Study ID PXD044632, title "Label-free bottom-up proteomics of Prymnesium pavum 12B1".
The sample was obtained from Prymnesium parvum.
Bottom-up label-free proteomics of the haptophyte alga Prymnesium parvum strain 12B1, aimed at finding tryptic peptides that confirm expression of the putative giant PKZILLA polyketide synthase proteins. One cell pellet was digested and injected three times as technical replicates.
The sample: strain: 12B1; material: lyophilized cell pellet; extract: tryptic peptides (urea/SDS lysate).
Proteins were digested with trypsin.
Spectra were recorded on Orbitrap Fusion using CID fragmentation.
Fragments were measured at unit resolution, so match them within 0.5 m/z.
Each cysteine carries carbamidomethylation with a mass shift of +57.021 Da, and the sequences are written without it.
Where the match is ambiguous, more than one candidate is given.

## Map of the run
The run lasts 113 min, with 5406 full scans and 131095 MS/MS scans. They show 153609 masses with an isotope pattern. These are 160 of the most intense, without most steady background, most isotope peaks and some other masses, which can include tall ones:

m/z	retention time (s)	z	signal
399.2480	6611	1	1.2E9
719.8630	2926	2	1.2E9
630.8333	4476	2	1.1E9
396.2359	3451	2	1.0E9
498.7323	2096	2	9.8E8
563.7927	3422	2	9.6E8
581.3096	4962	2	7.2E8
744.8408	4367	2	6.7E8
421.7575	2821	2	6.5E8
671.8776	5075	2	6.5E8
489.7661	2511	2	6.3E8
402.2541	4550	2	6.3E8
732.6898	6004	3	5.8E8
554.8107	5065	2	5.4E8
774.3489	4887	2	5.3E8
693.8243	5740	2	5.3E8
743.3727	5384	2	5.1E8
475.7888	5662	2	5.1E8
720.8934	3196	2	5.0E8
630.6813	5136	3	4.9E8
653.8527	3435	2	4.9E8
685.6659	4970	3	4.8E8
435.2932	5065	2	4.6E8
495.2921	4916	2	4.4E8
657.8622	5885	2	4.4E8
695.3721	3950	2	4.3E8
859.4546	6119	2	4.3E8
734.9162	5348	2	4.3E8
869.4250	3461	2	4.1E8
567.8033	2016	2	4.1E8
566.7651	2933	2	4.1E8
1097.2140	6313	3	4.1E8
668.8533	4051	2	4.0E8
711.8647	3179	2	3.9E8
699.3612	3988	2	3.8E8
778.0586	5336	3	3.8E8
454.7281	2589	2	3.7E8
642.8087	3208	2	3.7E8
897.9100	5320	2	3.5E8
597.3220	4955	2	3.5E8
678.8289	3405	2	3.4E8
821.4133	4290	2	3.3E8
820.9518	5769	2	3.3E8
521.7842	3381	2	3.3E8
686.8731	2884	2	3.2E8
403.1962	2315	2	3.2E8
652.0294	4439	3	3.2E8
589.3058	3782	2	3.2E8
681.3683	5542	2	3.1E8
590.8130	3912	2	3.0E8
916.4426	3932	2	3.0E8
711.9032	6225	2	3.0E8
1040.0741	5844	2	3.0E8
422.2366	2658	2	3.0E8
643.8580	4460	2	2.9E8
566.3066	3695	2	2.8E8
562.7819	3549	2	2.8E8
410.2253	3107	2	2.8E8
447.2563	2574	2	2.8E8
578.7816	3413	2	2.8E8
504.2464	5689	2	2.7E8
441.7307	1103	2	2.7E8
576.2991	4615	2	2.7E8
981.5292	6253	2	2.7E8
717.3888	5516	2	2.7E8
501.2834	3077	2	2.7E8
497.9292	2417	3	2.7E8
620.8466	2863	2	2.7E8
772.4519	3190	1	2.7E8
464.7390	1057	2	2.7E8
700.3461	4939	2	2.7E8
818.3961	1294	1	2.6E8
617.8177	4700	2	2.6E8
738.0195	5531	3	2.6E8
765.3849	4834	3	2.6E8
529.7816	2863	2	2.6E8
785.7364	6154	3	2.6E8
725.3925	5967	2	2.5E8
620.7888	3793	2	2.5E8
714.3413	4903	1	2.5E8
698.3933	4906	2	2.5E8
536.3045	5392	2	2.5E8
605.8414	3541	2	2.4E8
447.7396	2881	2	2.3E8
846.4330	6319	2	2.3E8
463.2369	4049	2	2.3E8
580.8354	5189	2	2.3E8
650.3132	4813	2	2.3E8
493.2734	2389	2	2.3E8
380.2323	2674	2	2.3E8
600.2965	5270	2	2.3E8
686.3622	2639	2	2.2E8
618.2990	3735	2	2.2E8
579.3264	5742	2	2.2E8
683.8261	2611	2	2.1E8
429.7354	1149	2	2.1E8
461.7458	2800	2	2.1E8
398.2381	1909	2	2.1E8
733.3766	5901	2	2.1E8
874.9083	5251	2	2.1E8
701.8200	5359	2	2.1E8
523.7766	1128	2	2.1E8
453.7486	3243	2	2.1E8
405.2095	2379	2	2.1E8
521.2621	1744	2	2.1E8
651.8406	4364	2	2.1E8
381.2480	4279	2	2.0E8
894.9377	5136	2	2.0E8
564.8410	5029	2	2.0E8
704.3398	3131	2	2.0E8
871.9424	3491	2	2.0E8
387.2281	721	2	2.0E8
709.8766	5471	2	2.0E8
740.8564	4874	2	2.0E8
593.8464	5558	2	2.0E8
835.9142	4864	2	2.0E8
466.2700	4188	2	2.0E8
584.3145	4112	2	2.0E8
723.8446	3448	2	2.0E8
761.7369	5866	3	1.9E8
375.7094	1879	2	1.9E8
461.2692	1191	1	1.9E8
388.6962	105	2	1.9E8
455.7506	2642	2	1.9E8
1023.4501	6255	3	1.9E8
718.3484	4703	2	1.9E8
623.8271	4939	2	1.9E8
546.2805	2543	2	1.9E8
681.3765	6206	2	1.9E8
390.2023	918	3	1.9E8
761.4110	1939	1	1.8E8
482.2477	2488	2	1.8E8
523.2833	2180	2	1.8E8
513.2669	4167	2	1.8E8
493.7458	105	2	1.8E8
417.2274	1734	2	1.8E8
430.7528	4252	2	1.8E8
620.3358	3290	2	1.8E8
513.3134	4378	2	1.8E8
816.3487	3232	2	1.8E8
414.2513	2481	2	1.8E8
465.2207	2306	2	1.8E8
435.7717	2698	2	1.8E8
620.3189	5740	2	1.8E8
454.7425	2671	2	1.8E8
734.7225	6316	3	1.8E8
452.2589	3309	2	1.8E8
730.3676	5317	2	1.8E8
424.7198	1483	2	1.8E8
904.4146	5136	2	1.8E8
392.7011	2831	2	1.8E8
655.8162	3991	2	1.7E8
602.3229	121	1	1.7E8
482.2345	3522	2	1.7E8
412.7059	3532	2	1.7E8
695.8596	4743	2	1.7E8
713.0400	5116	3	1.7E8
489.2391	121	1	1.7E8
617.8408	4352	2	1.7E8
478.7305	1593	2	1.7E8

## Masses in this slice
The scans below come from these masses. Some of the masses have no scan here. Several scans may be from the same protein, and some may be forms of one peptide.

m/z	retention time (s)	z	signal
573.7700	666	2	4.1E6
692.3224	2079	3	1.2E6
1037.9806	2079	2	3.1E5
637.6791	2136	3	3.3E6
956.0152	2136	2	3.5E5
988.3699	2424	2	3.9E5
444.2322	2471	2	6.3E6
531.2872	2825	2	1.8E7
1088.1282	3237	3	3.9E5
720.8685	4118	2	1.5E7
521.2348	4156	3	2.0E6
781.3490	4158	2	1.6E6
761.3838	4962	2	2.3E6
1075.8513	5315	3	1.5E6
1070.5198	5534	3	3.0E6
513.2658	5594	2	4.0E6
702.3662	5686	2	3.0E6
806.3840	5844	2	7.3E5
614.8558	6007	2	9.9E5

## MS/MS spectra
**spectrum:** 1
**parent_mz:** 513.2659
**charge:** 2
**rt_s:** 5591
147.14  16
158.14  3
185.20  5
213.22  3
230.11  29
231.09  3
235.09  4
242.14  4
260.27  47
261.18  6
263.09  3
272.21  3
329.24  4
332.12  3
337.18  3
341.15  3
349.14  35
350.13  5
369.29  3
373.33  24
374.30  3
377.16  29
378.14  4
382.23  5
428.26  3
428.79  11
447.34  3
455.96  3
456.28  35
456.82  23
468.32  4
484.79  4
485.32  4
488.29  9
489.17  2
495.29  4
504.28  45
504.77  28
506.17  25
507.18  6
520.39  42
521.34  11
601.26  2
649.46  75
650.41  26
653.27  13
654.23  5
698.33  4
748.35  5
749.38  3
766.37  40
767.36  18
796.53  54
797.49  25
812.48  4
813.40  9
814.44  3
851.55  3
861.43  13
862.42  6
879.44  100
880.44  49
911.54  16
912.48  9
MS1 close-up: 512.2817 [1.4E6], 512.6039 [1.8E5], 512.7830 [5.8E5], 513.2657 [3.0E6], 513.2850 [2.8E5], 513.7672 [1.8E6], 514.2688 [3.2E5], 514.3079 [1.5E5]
Proposed sequence: GGDFEFLIK (0.99)
Source protein: FAD-binding FR-type domain-containing protein (AB1Y20_022944, A0AB34JF99)
Assignments: b8 at 879.44; y5 at 649.46; y6 at 796.53; b8 isotope at 880.44; y2 at 260.27; precursor-H2O++ at 504.28; y4 at 520.39; b7 at 766.37; y7++ at 456.28; b3 at 230.11; b4 at 377.16; y5 isotope at 650.41; b5 at 506.17; y6 isotope at 797.49; y3 at 373.33; b7 isotope at 767.36; y7 at 911.54; y1 at 147.14; b6 at 653.27; b8-H2O at 861.43; y4 isotope at 521.34; y7 isotope at 912.48; b5-H2O at 488.29; b8-H2O isotope at 862.42; b5 isotope at 507.18; b7-H2O at 748.35; b6 isotope at 654.23; b4 isotope at 378.14; y2-H2O at 242.14; y8++ at 484.79; y3 isotope at 374.30; b7-H2O isotope at 749.38; b5-H2O isotope at 489.17

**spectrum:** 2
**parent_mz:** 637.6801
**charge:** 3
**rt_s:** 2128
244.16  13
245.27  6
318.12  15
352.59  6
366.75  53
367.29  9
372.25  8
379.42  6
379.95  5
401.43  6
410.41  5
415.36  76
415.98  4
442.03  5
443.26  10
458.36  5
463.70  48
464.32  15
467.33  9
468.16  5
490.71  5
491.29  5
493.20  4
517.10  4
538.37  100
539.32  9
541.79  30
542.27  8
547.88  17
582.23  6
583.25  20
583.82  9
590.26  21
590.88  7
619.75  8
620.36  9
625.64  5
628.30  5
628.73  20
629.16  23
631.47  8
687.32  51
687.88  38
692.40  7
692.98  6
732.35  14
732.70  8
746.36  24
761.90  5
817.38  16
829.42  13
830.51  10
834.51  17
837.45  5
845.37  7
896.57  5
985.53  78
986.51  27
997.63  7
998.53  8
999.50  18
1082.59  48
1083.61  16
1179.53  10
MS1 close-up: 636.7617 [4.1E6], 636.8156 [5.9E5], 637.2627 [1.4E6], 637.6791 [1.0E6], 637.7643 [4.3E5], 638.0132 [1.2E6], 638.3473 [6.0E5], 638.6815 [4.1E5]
Proposed sequence: KPVAAAPPPPPAADSTAQPK (0.99)
Source protein: Solute carrier family 35 member B1 (AB1Y20_009763, A0AB34K7H5)
Assignments: b6 at 538.37; y10 at 985.53; b9++ at 415.36; b8++ at 366.75; y14++ at 687.32; b10++ at 463.70; y11 at 1082.59; y11++ at 541.79; y10 isotope at 986.51; y7 at 746.36; y12++ at 590.26; b13++ at 583.25; b18++ or y18-H2O++ at 834.51; b12++ at 547.88; y8 at 817.38; y11 isotope at 1083.61; b7++ at 318.12; b8 at 732.35; y2 at 244.16; b9 at 829.42; y4 at 443.26; y12 at 1179.53; b5 at 467.33; b6 isotope at 539.32; y6 at 631.47; y3 at 372.25; y10++ at 493.20

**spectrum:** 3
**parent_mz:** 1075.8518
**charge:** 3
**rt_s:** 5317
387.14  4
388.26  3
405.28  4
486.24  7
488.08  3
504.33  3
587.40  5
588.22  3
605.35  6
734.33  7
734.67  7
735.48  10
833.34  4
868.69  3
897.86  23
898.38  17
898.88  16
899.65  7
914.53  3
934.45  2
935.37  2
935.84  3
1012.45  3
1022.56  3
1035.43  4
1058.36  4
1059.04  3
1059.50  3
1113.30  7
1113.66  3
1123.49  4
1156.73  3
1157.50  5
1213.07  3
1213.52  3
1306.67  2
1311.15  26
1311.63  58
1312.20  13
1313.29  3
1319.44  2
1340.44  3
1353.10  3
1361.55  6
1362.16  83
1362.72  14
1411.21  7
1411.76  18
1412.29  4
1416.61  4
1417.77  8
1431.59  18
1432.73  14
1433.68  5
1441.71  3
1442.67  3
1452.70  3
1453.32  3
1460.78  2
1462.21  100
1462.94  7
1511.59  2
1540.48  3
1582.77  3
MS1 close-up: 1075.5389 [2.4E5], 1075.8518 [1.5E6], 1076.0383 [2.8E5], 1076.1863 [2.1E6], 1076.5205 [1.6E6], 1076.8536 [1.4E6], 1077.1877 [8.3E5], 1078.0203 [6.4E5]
Proposed sequence: M[+15.9949]GVTVTPVISRPEGTGWTGCTGYVQEVAEK (0.90)
Source protein: FAD-binding FR-type domain-containing protein (AB1Y20_022944, A0AB34JF99)
Assignments: y27++ at 1462.21; y25++ at 1362.16; y24++ at 1311.63; b27-H2O++ or b27-NH3++ at 1431.59; y26++ at 1411.21; b5-H2O at 486.24; y20++ at 1113.30; b6 at 605.35; b11 at 1157.50; b4 at 405.28; y10 at 1123.49; b4-H2O at 387.14; b5 at 504.33; y21++ at 1156.73; y13 at 1441.71; b9 at 914.53; y13 isotope at 1442.67; y9 at 1022.56

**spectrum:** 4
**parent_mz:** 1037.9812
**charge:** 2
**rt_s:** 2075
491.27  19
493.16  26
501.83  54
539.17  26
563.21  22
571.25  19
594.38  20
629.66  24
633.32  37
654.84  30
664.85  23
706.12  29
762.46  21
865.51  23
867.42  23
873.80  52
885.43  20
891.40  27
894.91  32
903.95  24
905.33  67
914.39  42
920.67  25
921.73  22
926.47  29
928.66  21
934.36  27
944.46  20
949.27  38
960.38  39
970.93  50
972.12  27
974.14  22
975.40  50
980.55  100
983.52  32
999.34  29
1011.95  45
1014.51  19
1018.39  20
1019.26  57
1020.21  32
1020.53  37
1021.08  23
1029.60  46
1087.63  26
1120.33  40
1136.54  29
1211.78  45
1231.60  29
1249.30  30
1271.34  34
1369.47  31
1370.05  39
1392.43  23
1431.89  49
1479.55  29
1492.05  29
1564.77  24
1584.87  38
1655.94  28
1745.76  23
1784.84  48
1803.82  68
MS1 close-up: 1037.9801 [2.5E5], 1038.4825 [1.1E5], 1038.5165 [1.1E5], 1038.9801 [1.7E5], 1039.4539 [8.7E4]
Proposed sequence: DRPAANSESELQASQAEGSK (0.99)
Source protein: CCHC-type domain-containing protein (AB1Y20_019083, A0AB34JQ20)
Assignments: y19++ at 980.55; y18 at 1803.82; y9 at 905.33; b17 at 1784.84; b15 at 1584.87; b13 at 1369.47; y7 at 706.12; b16 at 1655.94; b5-H2O at 493.16; y15 at 1564.77; b9 at 928.66; y10 at 1018.39; y5 at 491.27

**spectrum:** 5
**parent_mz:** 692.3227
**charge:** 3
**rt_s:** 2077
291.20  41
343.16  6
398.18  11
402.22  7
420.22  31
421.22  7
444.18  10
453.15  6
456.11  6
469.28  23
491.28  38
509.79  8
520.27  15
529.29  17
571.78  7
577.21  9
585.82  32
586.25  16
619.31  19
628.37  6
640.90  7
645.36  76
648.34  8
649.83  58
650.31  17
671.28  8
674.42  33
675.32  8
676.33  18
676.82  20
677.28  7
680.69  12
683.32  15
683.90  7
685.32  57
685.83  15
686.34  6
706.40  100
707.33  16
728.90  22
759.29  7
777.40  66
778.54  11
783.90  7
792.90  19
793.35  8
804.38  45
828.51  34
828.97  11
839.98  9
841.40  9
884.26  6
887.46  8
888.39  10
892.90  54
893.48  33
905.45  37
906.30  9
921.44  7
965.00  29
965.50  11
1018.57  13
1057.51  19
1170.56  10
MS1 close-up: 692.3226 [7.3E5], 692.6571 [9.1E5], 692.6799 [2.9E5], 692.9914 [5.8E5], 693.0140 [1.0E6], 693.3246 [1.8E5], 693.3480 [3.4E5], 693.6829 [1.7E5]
The same neutral mass as scan 4, in a different charge state and at about the same time. The peaks in common include scan 4's y5, y7, y9 and y10.
Proposed sequence: DRPAANSESELQASQAEGSK (0.99)
Source protein: CCHC-type domain-containing protein (AB1Y20_019083, A0AB34JQ20)
Assignments: y7 at 706.40; y8 at 777.40; b12++ at 649.83; b13++ at 685.32; b17++ at 892.90; y3 at 291.20; y5 at 491.28; y9 at 905.45; b16++ at 828.51; b11++ at 585.82; y4 at 420.22; b19++ at 965.00; b14++ at 728.90; b15++ at 792.90; b10 at 1057.51; y6 at 619.31; b13-H2O++ at 676.33; b10++ at 529.29; y7 isotope at 707.33; b10-H2O++ at 520.27; y10 at 1018.57; y8 isotope at 778.54; y9-NH3 at 888.39; b11 at 1170.56; y9 isotope at 906.30; b8 at 841.40; y9-H2O at 887.46; y10++ at 509.79; y8-H2O at 759.29; y4-H2O at 402.22; b18++ at 921.44; b12-H2O++ at 640.90; b15-H2O++ at 783.90; y9++ at 453.15

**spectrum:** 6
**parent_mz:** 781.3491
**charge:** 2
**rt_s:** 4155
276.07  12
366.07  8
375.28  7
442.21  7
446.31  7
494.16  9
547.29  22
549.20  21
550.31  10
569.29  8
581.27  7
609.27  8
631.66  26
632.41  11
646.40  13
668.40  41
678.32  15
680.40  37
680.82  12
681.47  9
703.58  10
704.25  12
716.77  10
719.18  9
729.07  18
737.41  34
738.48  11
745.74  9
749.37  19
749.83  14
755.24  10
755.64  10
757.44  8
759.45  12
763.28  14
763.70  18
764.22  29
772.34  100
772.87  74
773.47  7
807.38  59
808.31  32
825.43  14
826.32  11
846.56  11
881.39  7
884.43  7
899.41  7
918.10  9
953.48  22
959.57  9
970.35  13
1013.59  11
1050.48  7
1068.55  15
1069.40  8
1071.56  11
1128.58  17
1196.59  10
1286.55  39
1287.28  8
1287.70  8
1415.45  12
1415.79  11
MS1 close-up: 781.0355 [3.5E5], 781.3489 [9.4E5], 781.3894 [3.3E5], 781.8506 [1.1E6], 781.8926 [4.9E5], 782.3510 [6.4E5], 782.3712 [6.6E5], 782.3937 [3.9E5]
Proposed sequence: MAYQDKFESWEK (0.99)
Source protein: FAD-binding FR-type domain-containing protein (AB1Y20_022944, A0AB34JF99)
Assignments: precursor-H2O++ at 772.34; y6-H2O at 807.38; b10 at 1286.55; y10++ at 680.40; b6 at 737.41; y6-H2O isotope at 808.31; y7 at 953.48; y4 at 549.20; y8 at 1068.55; y5 at 678.32; y6 at 825.43; y2 at 276.07; b6 isotope at 738.48; b8 at 1013.59; y4 isotope at 550.31; y9 at 1196.59; b4 at 494.16; y8 isotope at 1069.40; b5 at 609.27; b3 at 366.07; a5 at 581.27; b7 at 884.43; y8-H2O at 1050.48

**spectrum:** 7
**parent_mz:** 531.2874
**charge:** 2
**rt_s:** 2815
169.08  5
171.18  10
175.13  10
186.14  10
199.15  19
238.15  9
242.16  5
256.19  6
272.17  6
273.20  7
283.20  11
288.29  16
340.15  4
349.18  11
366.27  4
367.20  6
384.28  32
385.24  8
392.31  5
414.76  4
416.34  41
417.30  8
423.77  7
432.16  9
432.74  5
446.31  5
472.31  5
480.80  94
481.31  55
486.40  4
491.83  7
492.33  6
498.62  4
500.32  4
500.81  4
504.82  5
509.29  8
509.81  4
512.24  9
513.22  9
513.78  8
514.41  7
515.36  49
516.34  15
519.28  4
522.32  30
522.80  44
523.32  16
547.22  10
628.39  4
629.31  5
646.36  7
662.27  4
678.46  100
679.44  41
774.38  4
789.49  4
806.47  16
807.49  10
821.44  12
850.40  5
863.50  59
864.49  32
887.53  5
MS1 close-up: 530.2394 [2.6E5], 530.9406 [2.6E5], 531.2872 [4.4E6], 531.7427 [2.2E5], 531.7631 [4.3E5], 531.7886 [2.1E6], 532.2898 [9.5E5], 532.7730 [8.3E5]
Proposed sequence: TPGQYVQIR (0.99)
Source protein: FAD-binding FR-type domain-containing protein (AB1Y20_022944, A0AB34JF99)
Assignments: y5 at 678.46; y8++ at 480.80; y7 at 863.50; y4 at 515.36; y5 isotope at 679.44; y3 at 416.34; b4 at 384.28; y7 isotope at 864.49; precursor-H2O++ at 522.32; b2 at 199.15; y6 at 806.47; y2 at 288.29; y4 isotope at 516.34; y1 at 175.13; y6 isotope at 807.49; a2 at 171.18; b5 at 547.22; b3-H2O at 238.15; y3 isotope at 417.30; b4 isotope at 385.24; b6 at 646.36; b3 at 256.19; b4-NH3 at 367.20; b8 at 887.53; b6-NH3 at 629.31; b7 at 774.38; b4-H2O at 366.27; b6-H2O at 628.39; y6-NH3 at 789.49; a5 at 519.28

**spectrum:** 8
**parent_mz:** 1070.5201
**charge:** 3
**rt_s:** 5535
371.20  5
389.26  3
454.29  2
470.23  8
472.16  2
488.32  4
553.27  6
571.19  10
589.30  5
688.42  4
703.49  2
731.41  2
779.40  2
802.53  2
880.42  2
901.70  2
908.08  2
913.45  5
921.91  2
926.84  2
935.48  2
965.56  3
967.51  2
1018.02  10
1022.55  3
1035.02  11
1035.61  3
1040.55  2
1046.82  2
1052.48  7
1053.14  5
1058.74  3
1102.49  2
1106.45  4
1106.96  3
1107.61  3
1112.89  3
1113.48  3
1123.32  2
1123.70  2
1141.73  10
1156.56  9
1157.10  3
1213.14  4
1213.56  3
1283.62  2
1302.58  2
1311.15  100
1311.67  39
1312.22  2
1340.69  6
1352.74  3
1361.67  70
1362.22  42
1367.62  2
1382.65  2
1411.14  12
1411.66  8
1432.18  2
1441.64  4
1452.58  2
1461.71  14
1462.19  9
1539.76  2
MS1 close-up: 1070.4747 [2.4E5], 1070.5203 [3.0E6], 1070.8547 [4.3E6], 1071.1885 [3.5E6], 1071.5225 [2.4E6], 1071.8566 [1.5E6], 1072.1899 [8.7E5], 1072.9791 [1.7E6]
Relative to scan 3, this peptide measures about 16.00 Da lighter. Recurring here: scan 3's y9, y13, y21++, y24++, y25++ and y26++. Moved by the same mass: that scan's b4 to 389.26, b5 to 488.32, b6 to 589.30, b11 to 1141.73.
Proposed sequence: MGVTVTPVISRPEGTGWTGCTGYVQEVAEK (0.99)
Source protein: FAD-binding FR-type domain-containing protein (AB1Y20_022944, A0AB34JF99)
Assignments: y24++ at 1311.15; y25++ at 1361.67; y27++ at 1461.71; y26++ at 1411.14; y19++ or b20-H2O++ at 1035.02; b11 at 1141.73; b6-H2O or b11++ at 571.19; y21++ at 1156.56; b5-H2O at 470.23; y12 at 1340.69; b6 at 589.30; b4-H2O at 371.20; y13 at 1441.64; y22++ at 1213.14; b5 at 488.32; y9 at 1022.55; y25-H2O++ at 1352.74; y8 at 965.56; b4 at 389.26; b10-H2O at 967.51

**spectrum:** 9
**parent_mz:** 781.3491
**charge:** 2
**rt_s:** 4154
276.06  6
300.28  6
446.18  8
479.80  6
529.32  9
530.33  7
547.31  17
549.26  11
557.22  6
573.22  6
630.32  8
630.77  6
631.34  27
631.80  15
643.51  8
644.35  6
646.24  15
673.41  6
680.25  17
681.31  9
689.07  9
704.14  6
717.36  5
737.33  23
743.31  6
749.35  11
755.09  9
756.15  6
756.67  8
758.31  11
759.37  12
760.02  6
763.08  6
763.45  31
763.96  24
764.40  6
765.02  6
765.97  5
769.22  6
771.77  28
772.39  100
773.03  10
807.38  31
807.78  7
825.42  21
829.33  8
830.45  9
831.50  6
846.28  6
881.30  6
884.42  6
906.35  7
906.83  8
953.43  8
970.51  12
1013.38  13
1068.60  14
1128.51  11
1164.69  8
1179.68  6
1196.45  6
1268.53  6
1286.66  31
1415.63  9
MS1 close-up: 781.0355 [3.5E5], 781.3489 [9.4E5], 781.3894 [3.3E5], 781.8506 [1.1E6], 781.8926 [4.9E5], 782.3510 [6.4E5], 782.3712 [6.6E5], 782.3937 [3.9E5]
Same precursor as scan 6 and at about the same time. Shared peaks include that scan's b10, y2, y4, y6, y7, y8, y9 and y10++.
Proposed sequence: MAYQDKFESWEK (0.99)
Source protein: FAD-binding FR-type domain-containing protein (AB1Y20_022944, A0AB34JF99)
Assignments: precursor-H2O++ at 772.39; b10 at 1286.66; y6-H2O at 807.38; b6 at 737.33; y6 at 825.42; y10++ at 680.25; y8 at 1068.60; b8 at 1013.38; y4 at 549.26; b11 at 1415.63; y7 at 953.43; y2 at 276.06; y9 at 1196.45; y9-NH3 at 1179.68; b10-H2O at 1268.53; b7 at 884.42

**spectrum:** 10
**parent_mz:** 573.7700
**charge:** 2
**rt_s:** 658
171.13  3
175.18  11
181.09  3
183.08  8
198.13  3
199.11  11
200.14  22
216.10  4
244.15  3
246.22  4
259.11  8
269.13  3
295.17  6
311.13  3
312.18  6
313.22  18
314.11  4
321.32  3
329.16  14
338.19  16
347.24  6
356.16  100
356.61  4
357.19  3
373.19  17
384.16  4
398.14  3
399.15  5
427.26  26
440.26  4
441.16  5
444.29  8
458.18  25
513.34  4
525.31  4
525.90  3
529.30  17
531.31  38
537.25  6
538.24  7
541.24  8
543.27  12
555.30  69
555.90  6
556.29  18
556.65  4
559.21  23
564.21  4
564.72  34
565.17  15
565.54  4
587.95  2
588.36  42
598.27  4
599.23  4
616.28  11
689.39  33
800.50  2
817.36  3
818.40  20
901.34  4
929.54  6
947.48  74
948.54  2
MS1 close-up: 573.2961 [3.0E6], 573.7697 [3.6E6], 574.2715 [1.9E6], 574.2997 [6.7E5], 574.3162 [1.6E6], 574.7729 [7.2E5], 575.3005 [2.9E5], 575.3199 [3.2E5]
Proposed sequence: AQEETGPSTAR (0.99)
Source protein: Solute carrier family 35 member B1 (AB1Y20_009763, A0AB34K7H5)
Assignments: y9 at 947.48; y6 at 588.36; y5 at 531.31; precursor-H2O++ at 564.72; y7 at 689.39; b4 at 458.18; b5 at 559.21; b2 at 200.14; y8 at 818.40; y10-H2O++ at 529.30; b3 at 329.16; b6 at 616.28; y1 at 175.18; b5-H2O at 541.24; b2-NH3 at 183.08; y10++ at 538.24; b3-NH3 at 312.18; y9-H2O at 929.54; y3 at 347.24; b4-NH3 at 441.16; b4-H2O at 440.26; b6-H2O at 598.27; b9 at 901.34; y5-H2O at 513.34; y2 at 246.22; b3-H2O at 311.13; y9 isotope at 948.54

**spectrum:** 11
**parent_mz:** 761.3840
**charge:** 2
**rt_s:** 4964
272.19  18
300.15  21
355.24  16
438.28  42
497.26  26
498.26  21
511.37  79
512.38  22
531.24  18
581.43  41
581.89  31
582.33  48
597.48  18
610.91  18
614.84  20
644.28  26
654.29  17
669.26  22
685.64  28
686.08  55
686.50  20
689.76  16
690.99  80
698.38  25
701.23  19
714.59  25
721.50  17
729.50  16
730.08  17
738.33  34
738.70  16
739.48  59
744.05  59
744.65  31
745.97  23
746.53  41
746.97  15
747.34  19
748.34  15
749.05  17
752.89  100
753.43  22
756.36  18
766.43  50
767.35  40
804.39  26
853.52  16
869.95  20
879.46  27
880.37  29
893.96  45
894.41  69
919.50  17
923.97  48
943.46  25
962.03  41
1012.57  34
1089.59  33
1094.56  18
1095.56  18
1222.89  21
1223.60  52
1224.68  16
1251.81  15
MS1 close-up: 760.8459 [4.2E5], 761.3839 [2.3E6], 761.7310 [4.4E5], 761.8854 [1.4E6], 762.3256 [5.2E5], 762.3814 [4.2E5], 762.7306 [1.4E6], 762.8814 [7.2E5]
Proposed sequence: IWGAGSALPSSGGFSK (0.90)
Source protein: Glycolipid transfer protein domain-containing protein (AB1Y20_016312, A0AB34IEV3)
Assignments: y8 at 766.43; y6 at 582.33; y4 at 438.28; y9 at 879.46; y7 at 669.26; b2 at 300.15; a2 at 272.19; b8 at 756.36; y12 at 1094.56; b9 at 853.52

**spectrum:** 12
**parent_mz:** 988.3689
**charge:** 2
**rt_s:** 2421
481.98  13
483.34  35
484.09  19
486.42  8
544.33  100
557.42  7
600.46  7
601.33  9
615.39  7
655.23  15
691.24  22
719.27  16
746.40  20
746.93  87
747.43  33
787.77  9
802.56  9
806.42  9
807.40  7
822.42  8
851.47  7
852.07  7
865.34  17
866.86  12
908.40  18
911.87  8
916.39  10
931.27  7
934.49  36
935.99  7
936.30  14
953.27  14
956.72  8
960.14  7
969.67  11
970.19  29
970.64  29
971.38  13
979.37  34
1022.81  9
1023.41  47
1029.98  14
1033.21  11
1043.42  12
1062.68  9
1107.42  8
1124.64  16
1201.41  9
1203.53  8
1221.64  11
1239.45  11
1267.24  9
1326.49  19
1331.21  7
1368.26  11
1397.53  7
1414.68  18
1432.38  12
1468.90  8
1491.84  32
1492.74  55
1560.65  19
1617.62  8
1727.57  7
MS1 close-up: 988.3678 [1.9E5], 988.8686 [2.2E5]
Proposed sequence: no confident match

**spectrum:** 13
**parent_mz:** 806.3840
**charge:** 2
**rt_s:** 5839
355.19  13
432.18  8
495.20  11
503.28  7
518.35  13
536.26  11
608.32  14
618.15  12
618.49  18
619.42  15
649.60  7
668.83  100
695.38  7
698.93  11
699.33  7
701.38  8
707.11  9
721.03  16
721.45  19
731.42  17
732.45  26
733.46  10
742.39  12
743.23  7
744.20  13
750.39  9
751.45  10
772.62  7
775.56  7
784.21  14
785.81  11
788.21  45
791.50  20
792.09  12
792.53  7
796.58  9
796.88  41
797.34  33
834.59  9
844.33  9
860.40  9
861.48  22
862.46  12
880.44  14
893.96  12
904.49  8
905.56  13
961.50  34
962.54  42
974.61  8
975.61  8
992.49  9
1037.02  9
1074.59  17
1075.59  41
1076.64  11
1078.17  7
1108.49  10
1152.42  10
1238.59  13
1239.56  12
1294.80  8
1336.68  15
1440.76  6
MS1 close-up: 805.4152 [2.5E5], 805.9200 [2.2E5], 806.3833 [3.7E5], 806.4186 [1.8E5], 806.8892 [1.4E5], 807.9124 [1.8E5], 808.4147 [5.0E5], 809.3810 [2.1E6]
Proposed sequence: AGFPSSCAILLCGMK (0.98)
Source protein: FAD-binding FR-type domain-containing protein (AB1Y20_022944, A0AB34JF99)
Assignments: y12++ at 668.83; precursor-H2O++ at 797.34; y6 at 721.45; y12 at 1336.68; y5 at 608.32; b4-H2O at 355.19; y8 at 905.56; y13++ at 742.39; y4 at 495.20; a8 at 750.39; y7 at 834.59; a5 at 432.18

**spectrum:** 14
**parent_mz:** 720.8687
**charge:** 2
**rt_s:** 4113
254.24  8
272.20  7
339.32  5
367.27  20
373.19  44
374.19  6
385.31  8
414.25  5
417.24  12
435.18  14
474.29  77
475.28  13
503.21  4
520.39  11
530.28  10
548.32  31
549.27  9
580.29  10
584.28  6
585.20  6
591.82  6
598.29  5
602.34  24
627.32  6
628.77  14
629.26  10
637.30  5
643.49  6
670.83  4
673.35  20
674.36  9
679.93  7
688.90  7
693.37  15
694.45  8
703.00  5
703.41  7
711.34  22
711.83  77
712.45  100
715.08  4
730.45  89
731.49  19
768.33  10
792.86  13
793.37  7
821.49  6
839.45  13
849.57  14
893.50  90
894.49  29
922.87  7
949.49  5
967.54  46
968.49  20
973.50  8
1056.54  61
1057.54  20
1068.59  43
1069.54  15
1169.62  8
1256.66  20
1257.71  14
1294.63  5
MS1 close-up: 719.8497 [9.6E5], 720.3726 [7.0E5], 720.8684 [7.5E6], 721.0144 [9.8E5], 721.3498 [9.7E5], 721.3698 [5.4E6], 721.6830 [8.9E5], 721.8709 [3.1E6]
Proposed sequence: AISLYYGAQTPEK (0.99)
Source protein: FAD-binding FR-type domain-containing protein (AB1Y20_022944, A0AB34JF99)
Assignments: y8 at 893.50; y7 at 730.45; y4 at 474.29; precursor-H2O++ at 711.83; y9 at 1056.54; b9 at 967.54; y3 at 373.19; b10 at 1068.59; b5 at 548.32; y8 isotope at 894.49; y5 at 602.34; b6 at 711.34; y11 at 1256.66; y9 isotope at 1057.54; y6 at 673.35; b4-H2O at 367.27; b9 isotope at 968.49; y7 isotope at 731.49; b6-H2O at 693.37; b10 isotope at 1069.54; y11++ at 628.77; y11 isotope at 1257.71; y4 isotope at 475.28; b8 at 839.45; a5 at 520.39; b5-H2O at 530.28; b7 at 768.33; y6 isotope at 674.36; b5 isotope at 549.27; y10 at 1169.62; b4 at 385.31; b6-H2O isotope at 694.45; b3-H2O at 254.24; b3 at 272.20; b8-H2O at 821.49; y3 isotope at 374.19; y5-H2O at 584.28; b9-H2O at 949.49; b12 at 1294.63

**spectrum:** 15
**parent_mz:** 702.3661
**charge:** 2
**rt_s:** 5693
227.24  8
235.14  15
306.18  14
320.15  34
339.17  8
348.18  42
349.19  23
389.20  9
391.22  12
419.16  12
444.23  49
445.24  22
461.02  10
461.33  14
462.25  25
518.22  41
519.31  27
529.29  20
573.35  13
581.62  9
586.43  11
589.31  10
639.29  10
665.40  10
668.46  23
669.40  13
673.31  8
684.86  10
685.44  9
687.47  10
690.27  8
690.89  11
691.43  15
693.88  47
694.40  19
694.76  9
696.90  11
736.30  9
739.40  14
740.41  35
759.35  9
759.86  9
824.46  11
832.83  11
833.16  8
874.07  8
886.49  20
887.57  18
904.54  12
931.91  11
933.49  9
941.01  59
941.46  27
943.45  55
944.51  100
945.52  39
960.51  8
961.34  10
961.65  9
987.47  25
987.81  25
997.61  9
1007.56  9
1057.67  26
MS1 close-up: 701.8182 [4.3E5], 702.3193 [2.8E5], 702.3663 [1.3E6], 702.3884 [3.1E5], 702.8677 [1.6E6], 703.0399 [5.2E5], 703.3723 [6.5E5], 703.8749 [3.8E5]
Proposed sequence: no peptide assigned

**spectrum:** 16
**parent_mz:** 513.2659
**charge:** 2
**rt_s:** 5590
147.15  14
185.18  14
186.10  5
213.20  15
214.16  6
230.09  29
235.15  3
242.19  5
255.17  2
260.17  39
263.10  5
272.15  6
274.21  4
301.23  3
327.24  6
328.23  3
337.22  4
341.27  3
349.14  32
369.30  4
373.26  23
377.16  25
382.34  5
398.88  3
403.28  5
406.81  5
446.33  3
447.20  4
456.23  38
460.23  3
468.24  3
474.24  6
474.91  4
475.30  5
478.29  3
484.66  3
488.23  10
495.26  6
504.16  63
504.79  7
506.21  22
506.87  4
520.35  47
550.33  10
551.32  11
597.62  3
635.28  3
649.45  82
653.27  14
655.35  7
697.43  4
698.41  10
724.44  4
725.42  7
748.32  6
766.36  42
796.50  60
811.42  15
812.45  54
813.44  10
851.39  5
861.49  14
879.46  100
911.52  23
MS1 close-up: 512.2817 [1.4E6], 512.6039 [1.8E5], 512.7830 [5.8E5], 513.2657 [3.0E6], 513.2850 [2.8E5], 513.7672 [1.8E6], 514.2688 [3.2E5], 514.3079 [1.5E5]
The same precursor as scan 1 and at about the same time. Recurring here: scan 1's y1, y2, y3, y4, y5, y6, y7 and y7++.
Proposed sequence: GGDFEFLIK (0.99)
Source protein: FAD-binding FR-type domain-containing protein (AB1Y20_022944, A0AB34JF99)
Assignments: b8 at 879.46; y5 at 649.45; precursor-H2O++ at 504.16; y6 at 796.50; y4 at 520.35; b7 at 766.36; y2 at 260.17; y7++ at 456.23; b3 at 230.09; b4 at 377.16; y7 at 911.52; y3 at 373.26; b5 at 506.21; b8-H2O at 861.49; y1 at 147.15; b6 at 653.27; b5-H2O at 488.23; b7-H2O at 748.32; y2-H2O at 242.19; y6++ at 398.88; b6-H2O at 635.28

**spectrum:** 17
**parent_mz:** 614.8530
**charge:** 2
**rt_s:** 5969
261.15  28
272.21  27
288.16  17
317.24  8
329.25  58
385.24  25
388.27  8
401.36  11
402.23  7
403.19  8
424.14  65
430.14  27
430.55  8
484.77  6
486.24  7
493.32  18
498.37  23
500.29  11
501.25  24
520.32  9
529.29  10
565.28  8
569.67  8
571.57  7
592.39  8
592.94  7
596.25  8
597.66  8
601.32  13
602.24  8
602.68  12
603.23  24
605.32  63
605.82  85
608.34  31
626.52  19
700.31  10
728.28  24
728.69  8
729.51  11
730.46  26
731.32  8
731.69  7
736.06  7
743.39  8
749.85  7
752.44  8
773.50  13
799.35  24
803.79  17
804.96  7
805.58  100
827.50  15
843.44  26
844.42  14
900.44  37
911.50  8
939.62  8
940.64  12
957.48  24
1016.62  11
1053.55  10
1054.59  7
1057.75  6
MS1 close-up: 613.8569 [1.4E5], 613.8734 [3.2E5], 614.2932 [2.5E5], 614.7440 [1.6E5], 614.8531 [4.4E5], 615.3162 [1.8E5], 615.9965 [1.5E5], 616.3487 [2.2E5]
Proposed sequence: VLDQFGALLPR (0.99)
Source protein: FAD linked oxidase N-terminal domain-containing protein (AB1Y20_000566, A0AB34K6Y3)
Assignments: precursor-H2O++ at 605.82; y2 at 272.21; y3 at 385.24; b9 at 957.48; b5 at 603.23; y4 at 498.37; y6 at 626.52; b8-NH3 at 827.50; y7 at 773.50; y9 at 1016.62; b7 at 731.32; y10++ at 565.28; b10 at 1054.59

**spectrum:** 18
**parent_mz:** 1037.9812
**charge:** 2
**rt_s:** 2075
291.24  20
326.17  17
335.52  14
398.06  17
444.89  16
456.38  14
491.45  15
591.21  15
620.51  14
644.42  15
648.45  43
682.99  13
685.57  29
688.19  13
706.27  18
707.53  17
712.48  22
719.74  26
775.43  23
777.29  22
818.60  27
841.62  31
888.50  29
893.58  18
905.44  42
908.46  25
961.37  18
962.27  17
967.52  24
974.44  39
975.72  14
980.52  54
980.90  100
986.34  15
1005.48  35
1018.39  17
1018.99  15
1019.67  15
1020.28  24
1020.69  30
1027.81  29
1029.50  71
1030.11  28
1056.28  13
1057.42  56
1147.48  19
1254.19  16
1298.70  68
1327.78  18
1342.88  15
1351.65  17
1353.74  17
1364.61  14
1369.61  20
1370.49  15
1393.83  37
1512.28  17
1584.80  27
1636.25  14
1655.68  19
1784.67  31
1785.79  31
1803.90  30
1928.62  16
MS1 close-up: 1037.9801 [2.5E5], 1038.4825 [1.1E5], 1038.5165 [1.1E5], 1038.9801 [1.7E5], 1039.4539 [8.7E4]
Same precursor as scan 4 and at about the same time. Shared peaks include that scan's b15, b16, b17, y5, y7, y9, y18 and y19++.
Proposed sequence: DRPAANSESELQASQAEGSK (0.99)
Source protein: CCHC-type domain-containing protein (AB1Y20_019083, A0AB34JQ20)
Assignments: y19++ at 980.90; b12 at 1298.70; b10 at 1057.42; y9 at 905.44; b8 at 841.62; b17 at 1784.67; b17 isotope at 1785.79; y18 at 1803.90; y9-NH3 at 888.50; b13++ at 685.57; b15 at 1584.80; y16++ at 818.60; y8 at 777.29; b7 at 712.48; y3 at 291.24; b13 at 1369.61; b16 at 1655.68; y11 at 1147.48; y7 at 706.27; b13-H2O at 1351.65; y5 at 491.45; b13 isotope at 1370.49

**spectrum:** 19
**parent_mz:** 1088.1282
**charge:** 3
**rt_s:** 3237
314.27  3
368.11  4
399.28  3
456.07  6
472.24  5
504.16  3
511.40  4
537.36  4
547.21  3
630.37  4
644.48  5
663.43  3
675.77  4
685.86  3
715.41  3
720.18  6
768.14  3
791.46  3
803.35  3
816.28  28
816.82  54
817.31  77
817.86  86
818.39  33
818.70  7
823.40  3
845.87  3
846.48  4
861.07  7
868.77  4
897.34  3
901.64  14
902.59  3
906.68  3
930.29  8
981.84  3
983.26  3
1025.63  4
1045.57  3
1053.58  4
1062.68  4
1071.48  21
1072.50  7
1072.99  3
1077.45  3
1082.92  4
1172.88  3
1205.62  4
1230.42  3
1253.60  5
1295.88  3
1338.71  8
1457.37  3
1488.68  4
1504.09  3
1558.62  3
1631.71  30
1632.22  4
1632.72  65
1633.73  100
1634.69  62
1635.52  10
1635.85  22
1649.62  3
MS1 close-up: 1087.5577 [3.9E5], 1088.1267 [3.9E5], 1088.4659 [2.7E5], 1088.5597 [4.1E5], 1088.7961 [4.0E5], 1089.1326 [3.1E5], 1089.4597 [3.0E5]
Proposed sequence: unknown

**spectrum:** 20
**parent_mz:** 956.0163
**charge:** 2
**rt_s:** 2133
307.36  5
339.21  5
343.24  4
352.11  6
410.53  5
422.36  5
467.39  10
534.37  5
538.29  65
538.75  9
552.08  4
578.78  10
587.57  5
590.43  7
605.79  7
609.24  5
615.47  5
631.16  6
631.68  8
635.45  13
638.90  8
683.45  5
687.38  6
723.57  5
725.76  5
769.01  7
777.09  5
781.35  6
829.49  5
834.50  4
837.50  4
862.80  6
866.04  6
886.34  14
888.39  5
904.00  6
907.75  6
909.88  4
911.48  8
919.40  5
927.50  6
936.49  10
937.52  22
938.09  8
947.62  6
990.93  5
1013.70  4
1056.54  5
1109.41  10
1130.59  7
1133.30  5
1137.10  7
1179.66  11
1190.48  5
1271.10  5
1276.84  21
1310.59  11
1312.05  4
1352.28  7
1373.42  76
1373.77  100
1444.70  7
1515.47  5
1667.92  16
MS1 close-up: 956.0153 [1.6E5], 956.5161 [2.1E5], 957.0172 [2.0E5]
Same neutral mass as scan 2, at another charge and at about the same time. Shared peaks include that scan's b5, b6, b9, y12, y12++ and y14++.
Proposed sequence: KPVAAAPPPPPAADSTAQPK (0.90)
Source protein: Solute carrier family 35 member B1 (AB1Y20_009763, A0AB34K7H5)
Assignments: y14 at 1373.77; b6 at 538.29; y13 at 1276.84; b18 at 1667.92; b7 at 635.45; y12 at 1179.66; b5 at 467.39; y13++ at 638.90; y15 at 1444.70; y12++ at 590.43; y14++ at 687.38; b9 at 829.49; b3-H2O at 307.36; y9 at 888.39

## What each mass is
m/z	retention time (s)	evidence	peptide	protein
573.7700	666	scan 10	AQEETGPSTAR	Solute carrier family 35 member B1 (A0AB34K7H5)
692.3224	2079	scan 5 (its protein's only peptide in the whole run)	DRPAANSESELQASQAEGSK	CCHC-type domain-containing protein (A0AB34JQ20) (rests on one peptide)
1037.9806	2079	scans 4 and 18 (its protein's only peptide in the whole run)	DRPAANSESELQASQAEGSK	CCHC-type domain-containing protein (A0AB34JQ20) (rests on one peptide)
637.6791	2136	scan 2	KPVAAAPPPPPAADSTAQPK	Solute carrier family 35 member B1 (A0AB34K7H5)
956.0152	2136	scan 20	KPVAAAPPPPPAADSTAQPK	Solute carrier family 35 member B1 (A0AB34K7H5)
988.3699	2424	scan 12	unlabelled	-
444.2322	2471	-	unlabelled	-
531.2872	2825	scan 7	TPGQYVQIR	FAD-binding FR-type domain-containing protein (A0AB34JF99)
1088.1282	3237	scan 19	unlabelled	-
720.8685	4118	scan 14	AISLYYGAQTPEK	FAD-binding FR-type domain-containing protein (A0AB34JF99)
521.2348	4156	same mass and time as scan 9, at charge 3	MAYQDKFESWEK	FAD-binding FR-type domain-containing protein (A0AB34JF99)
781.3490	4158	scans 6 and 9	MAYQDKFESWEK	FAD-binding FR-type domain-containing protein (A0AB34JF99)
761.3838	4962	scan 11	IWGAGSALPSSGGFSK	Glycolipid transfer protein domain-containing protein (A0AB34IEV3)
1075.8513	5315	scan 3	M[+15.9949]GVTVTPVISRPEGTGWTGCTGYVQEVAEK	FAD-binding FR-type domain-containing protein (A0AB34JF99)
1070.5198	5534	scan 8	MGVTVTPVISRPEGTGWTGCTGYVQEVAEK	FAD-binding FR-type domain-containing protein (A0AB34JF99)
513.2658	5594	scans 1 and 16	GGDFEFLIK	FAD-binding FR-type domain-containing protein (A0AB34JF99)
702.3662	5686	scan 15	unlabelled	-
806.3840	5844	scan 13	AGFPSSCAILLCGMK	FAD-binding FR-type domain-containing protein (A0AB34JF99)
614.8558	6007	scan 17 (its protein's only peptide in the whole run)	VLDQFGALLPR	FAD linked oxidase N-terminal domain-containing protein (A0AB34K6Y3) (rests on one peptide)

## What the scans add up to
- Scans 1, 3, 6, 7, 8, 9, 13, 14 and 16: 6 peptides of FAD-binding FR-type domain-containing protein (AB1Y20_022944, A0AB34JF99). These scans cover residues 77-85, 104-112 and 183-252 of its 276 residues.
- Scans 2, 10 and 20: 2 peptides of Solute carrier family 35 member B1 (AB1Y20_009763, A0AB34K7H5). These scans cover residues 212-242 of its 243 residues.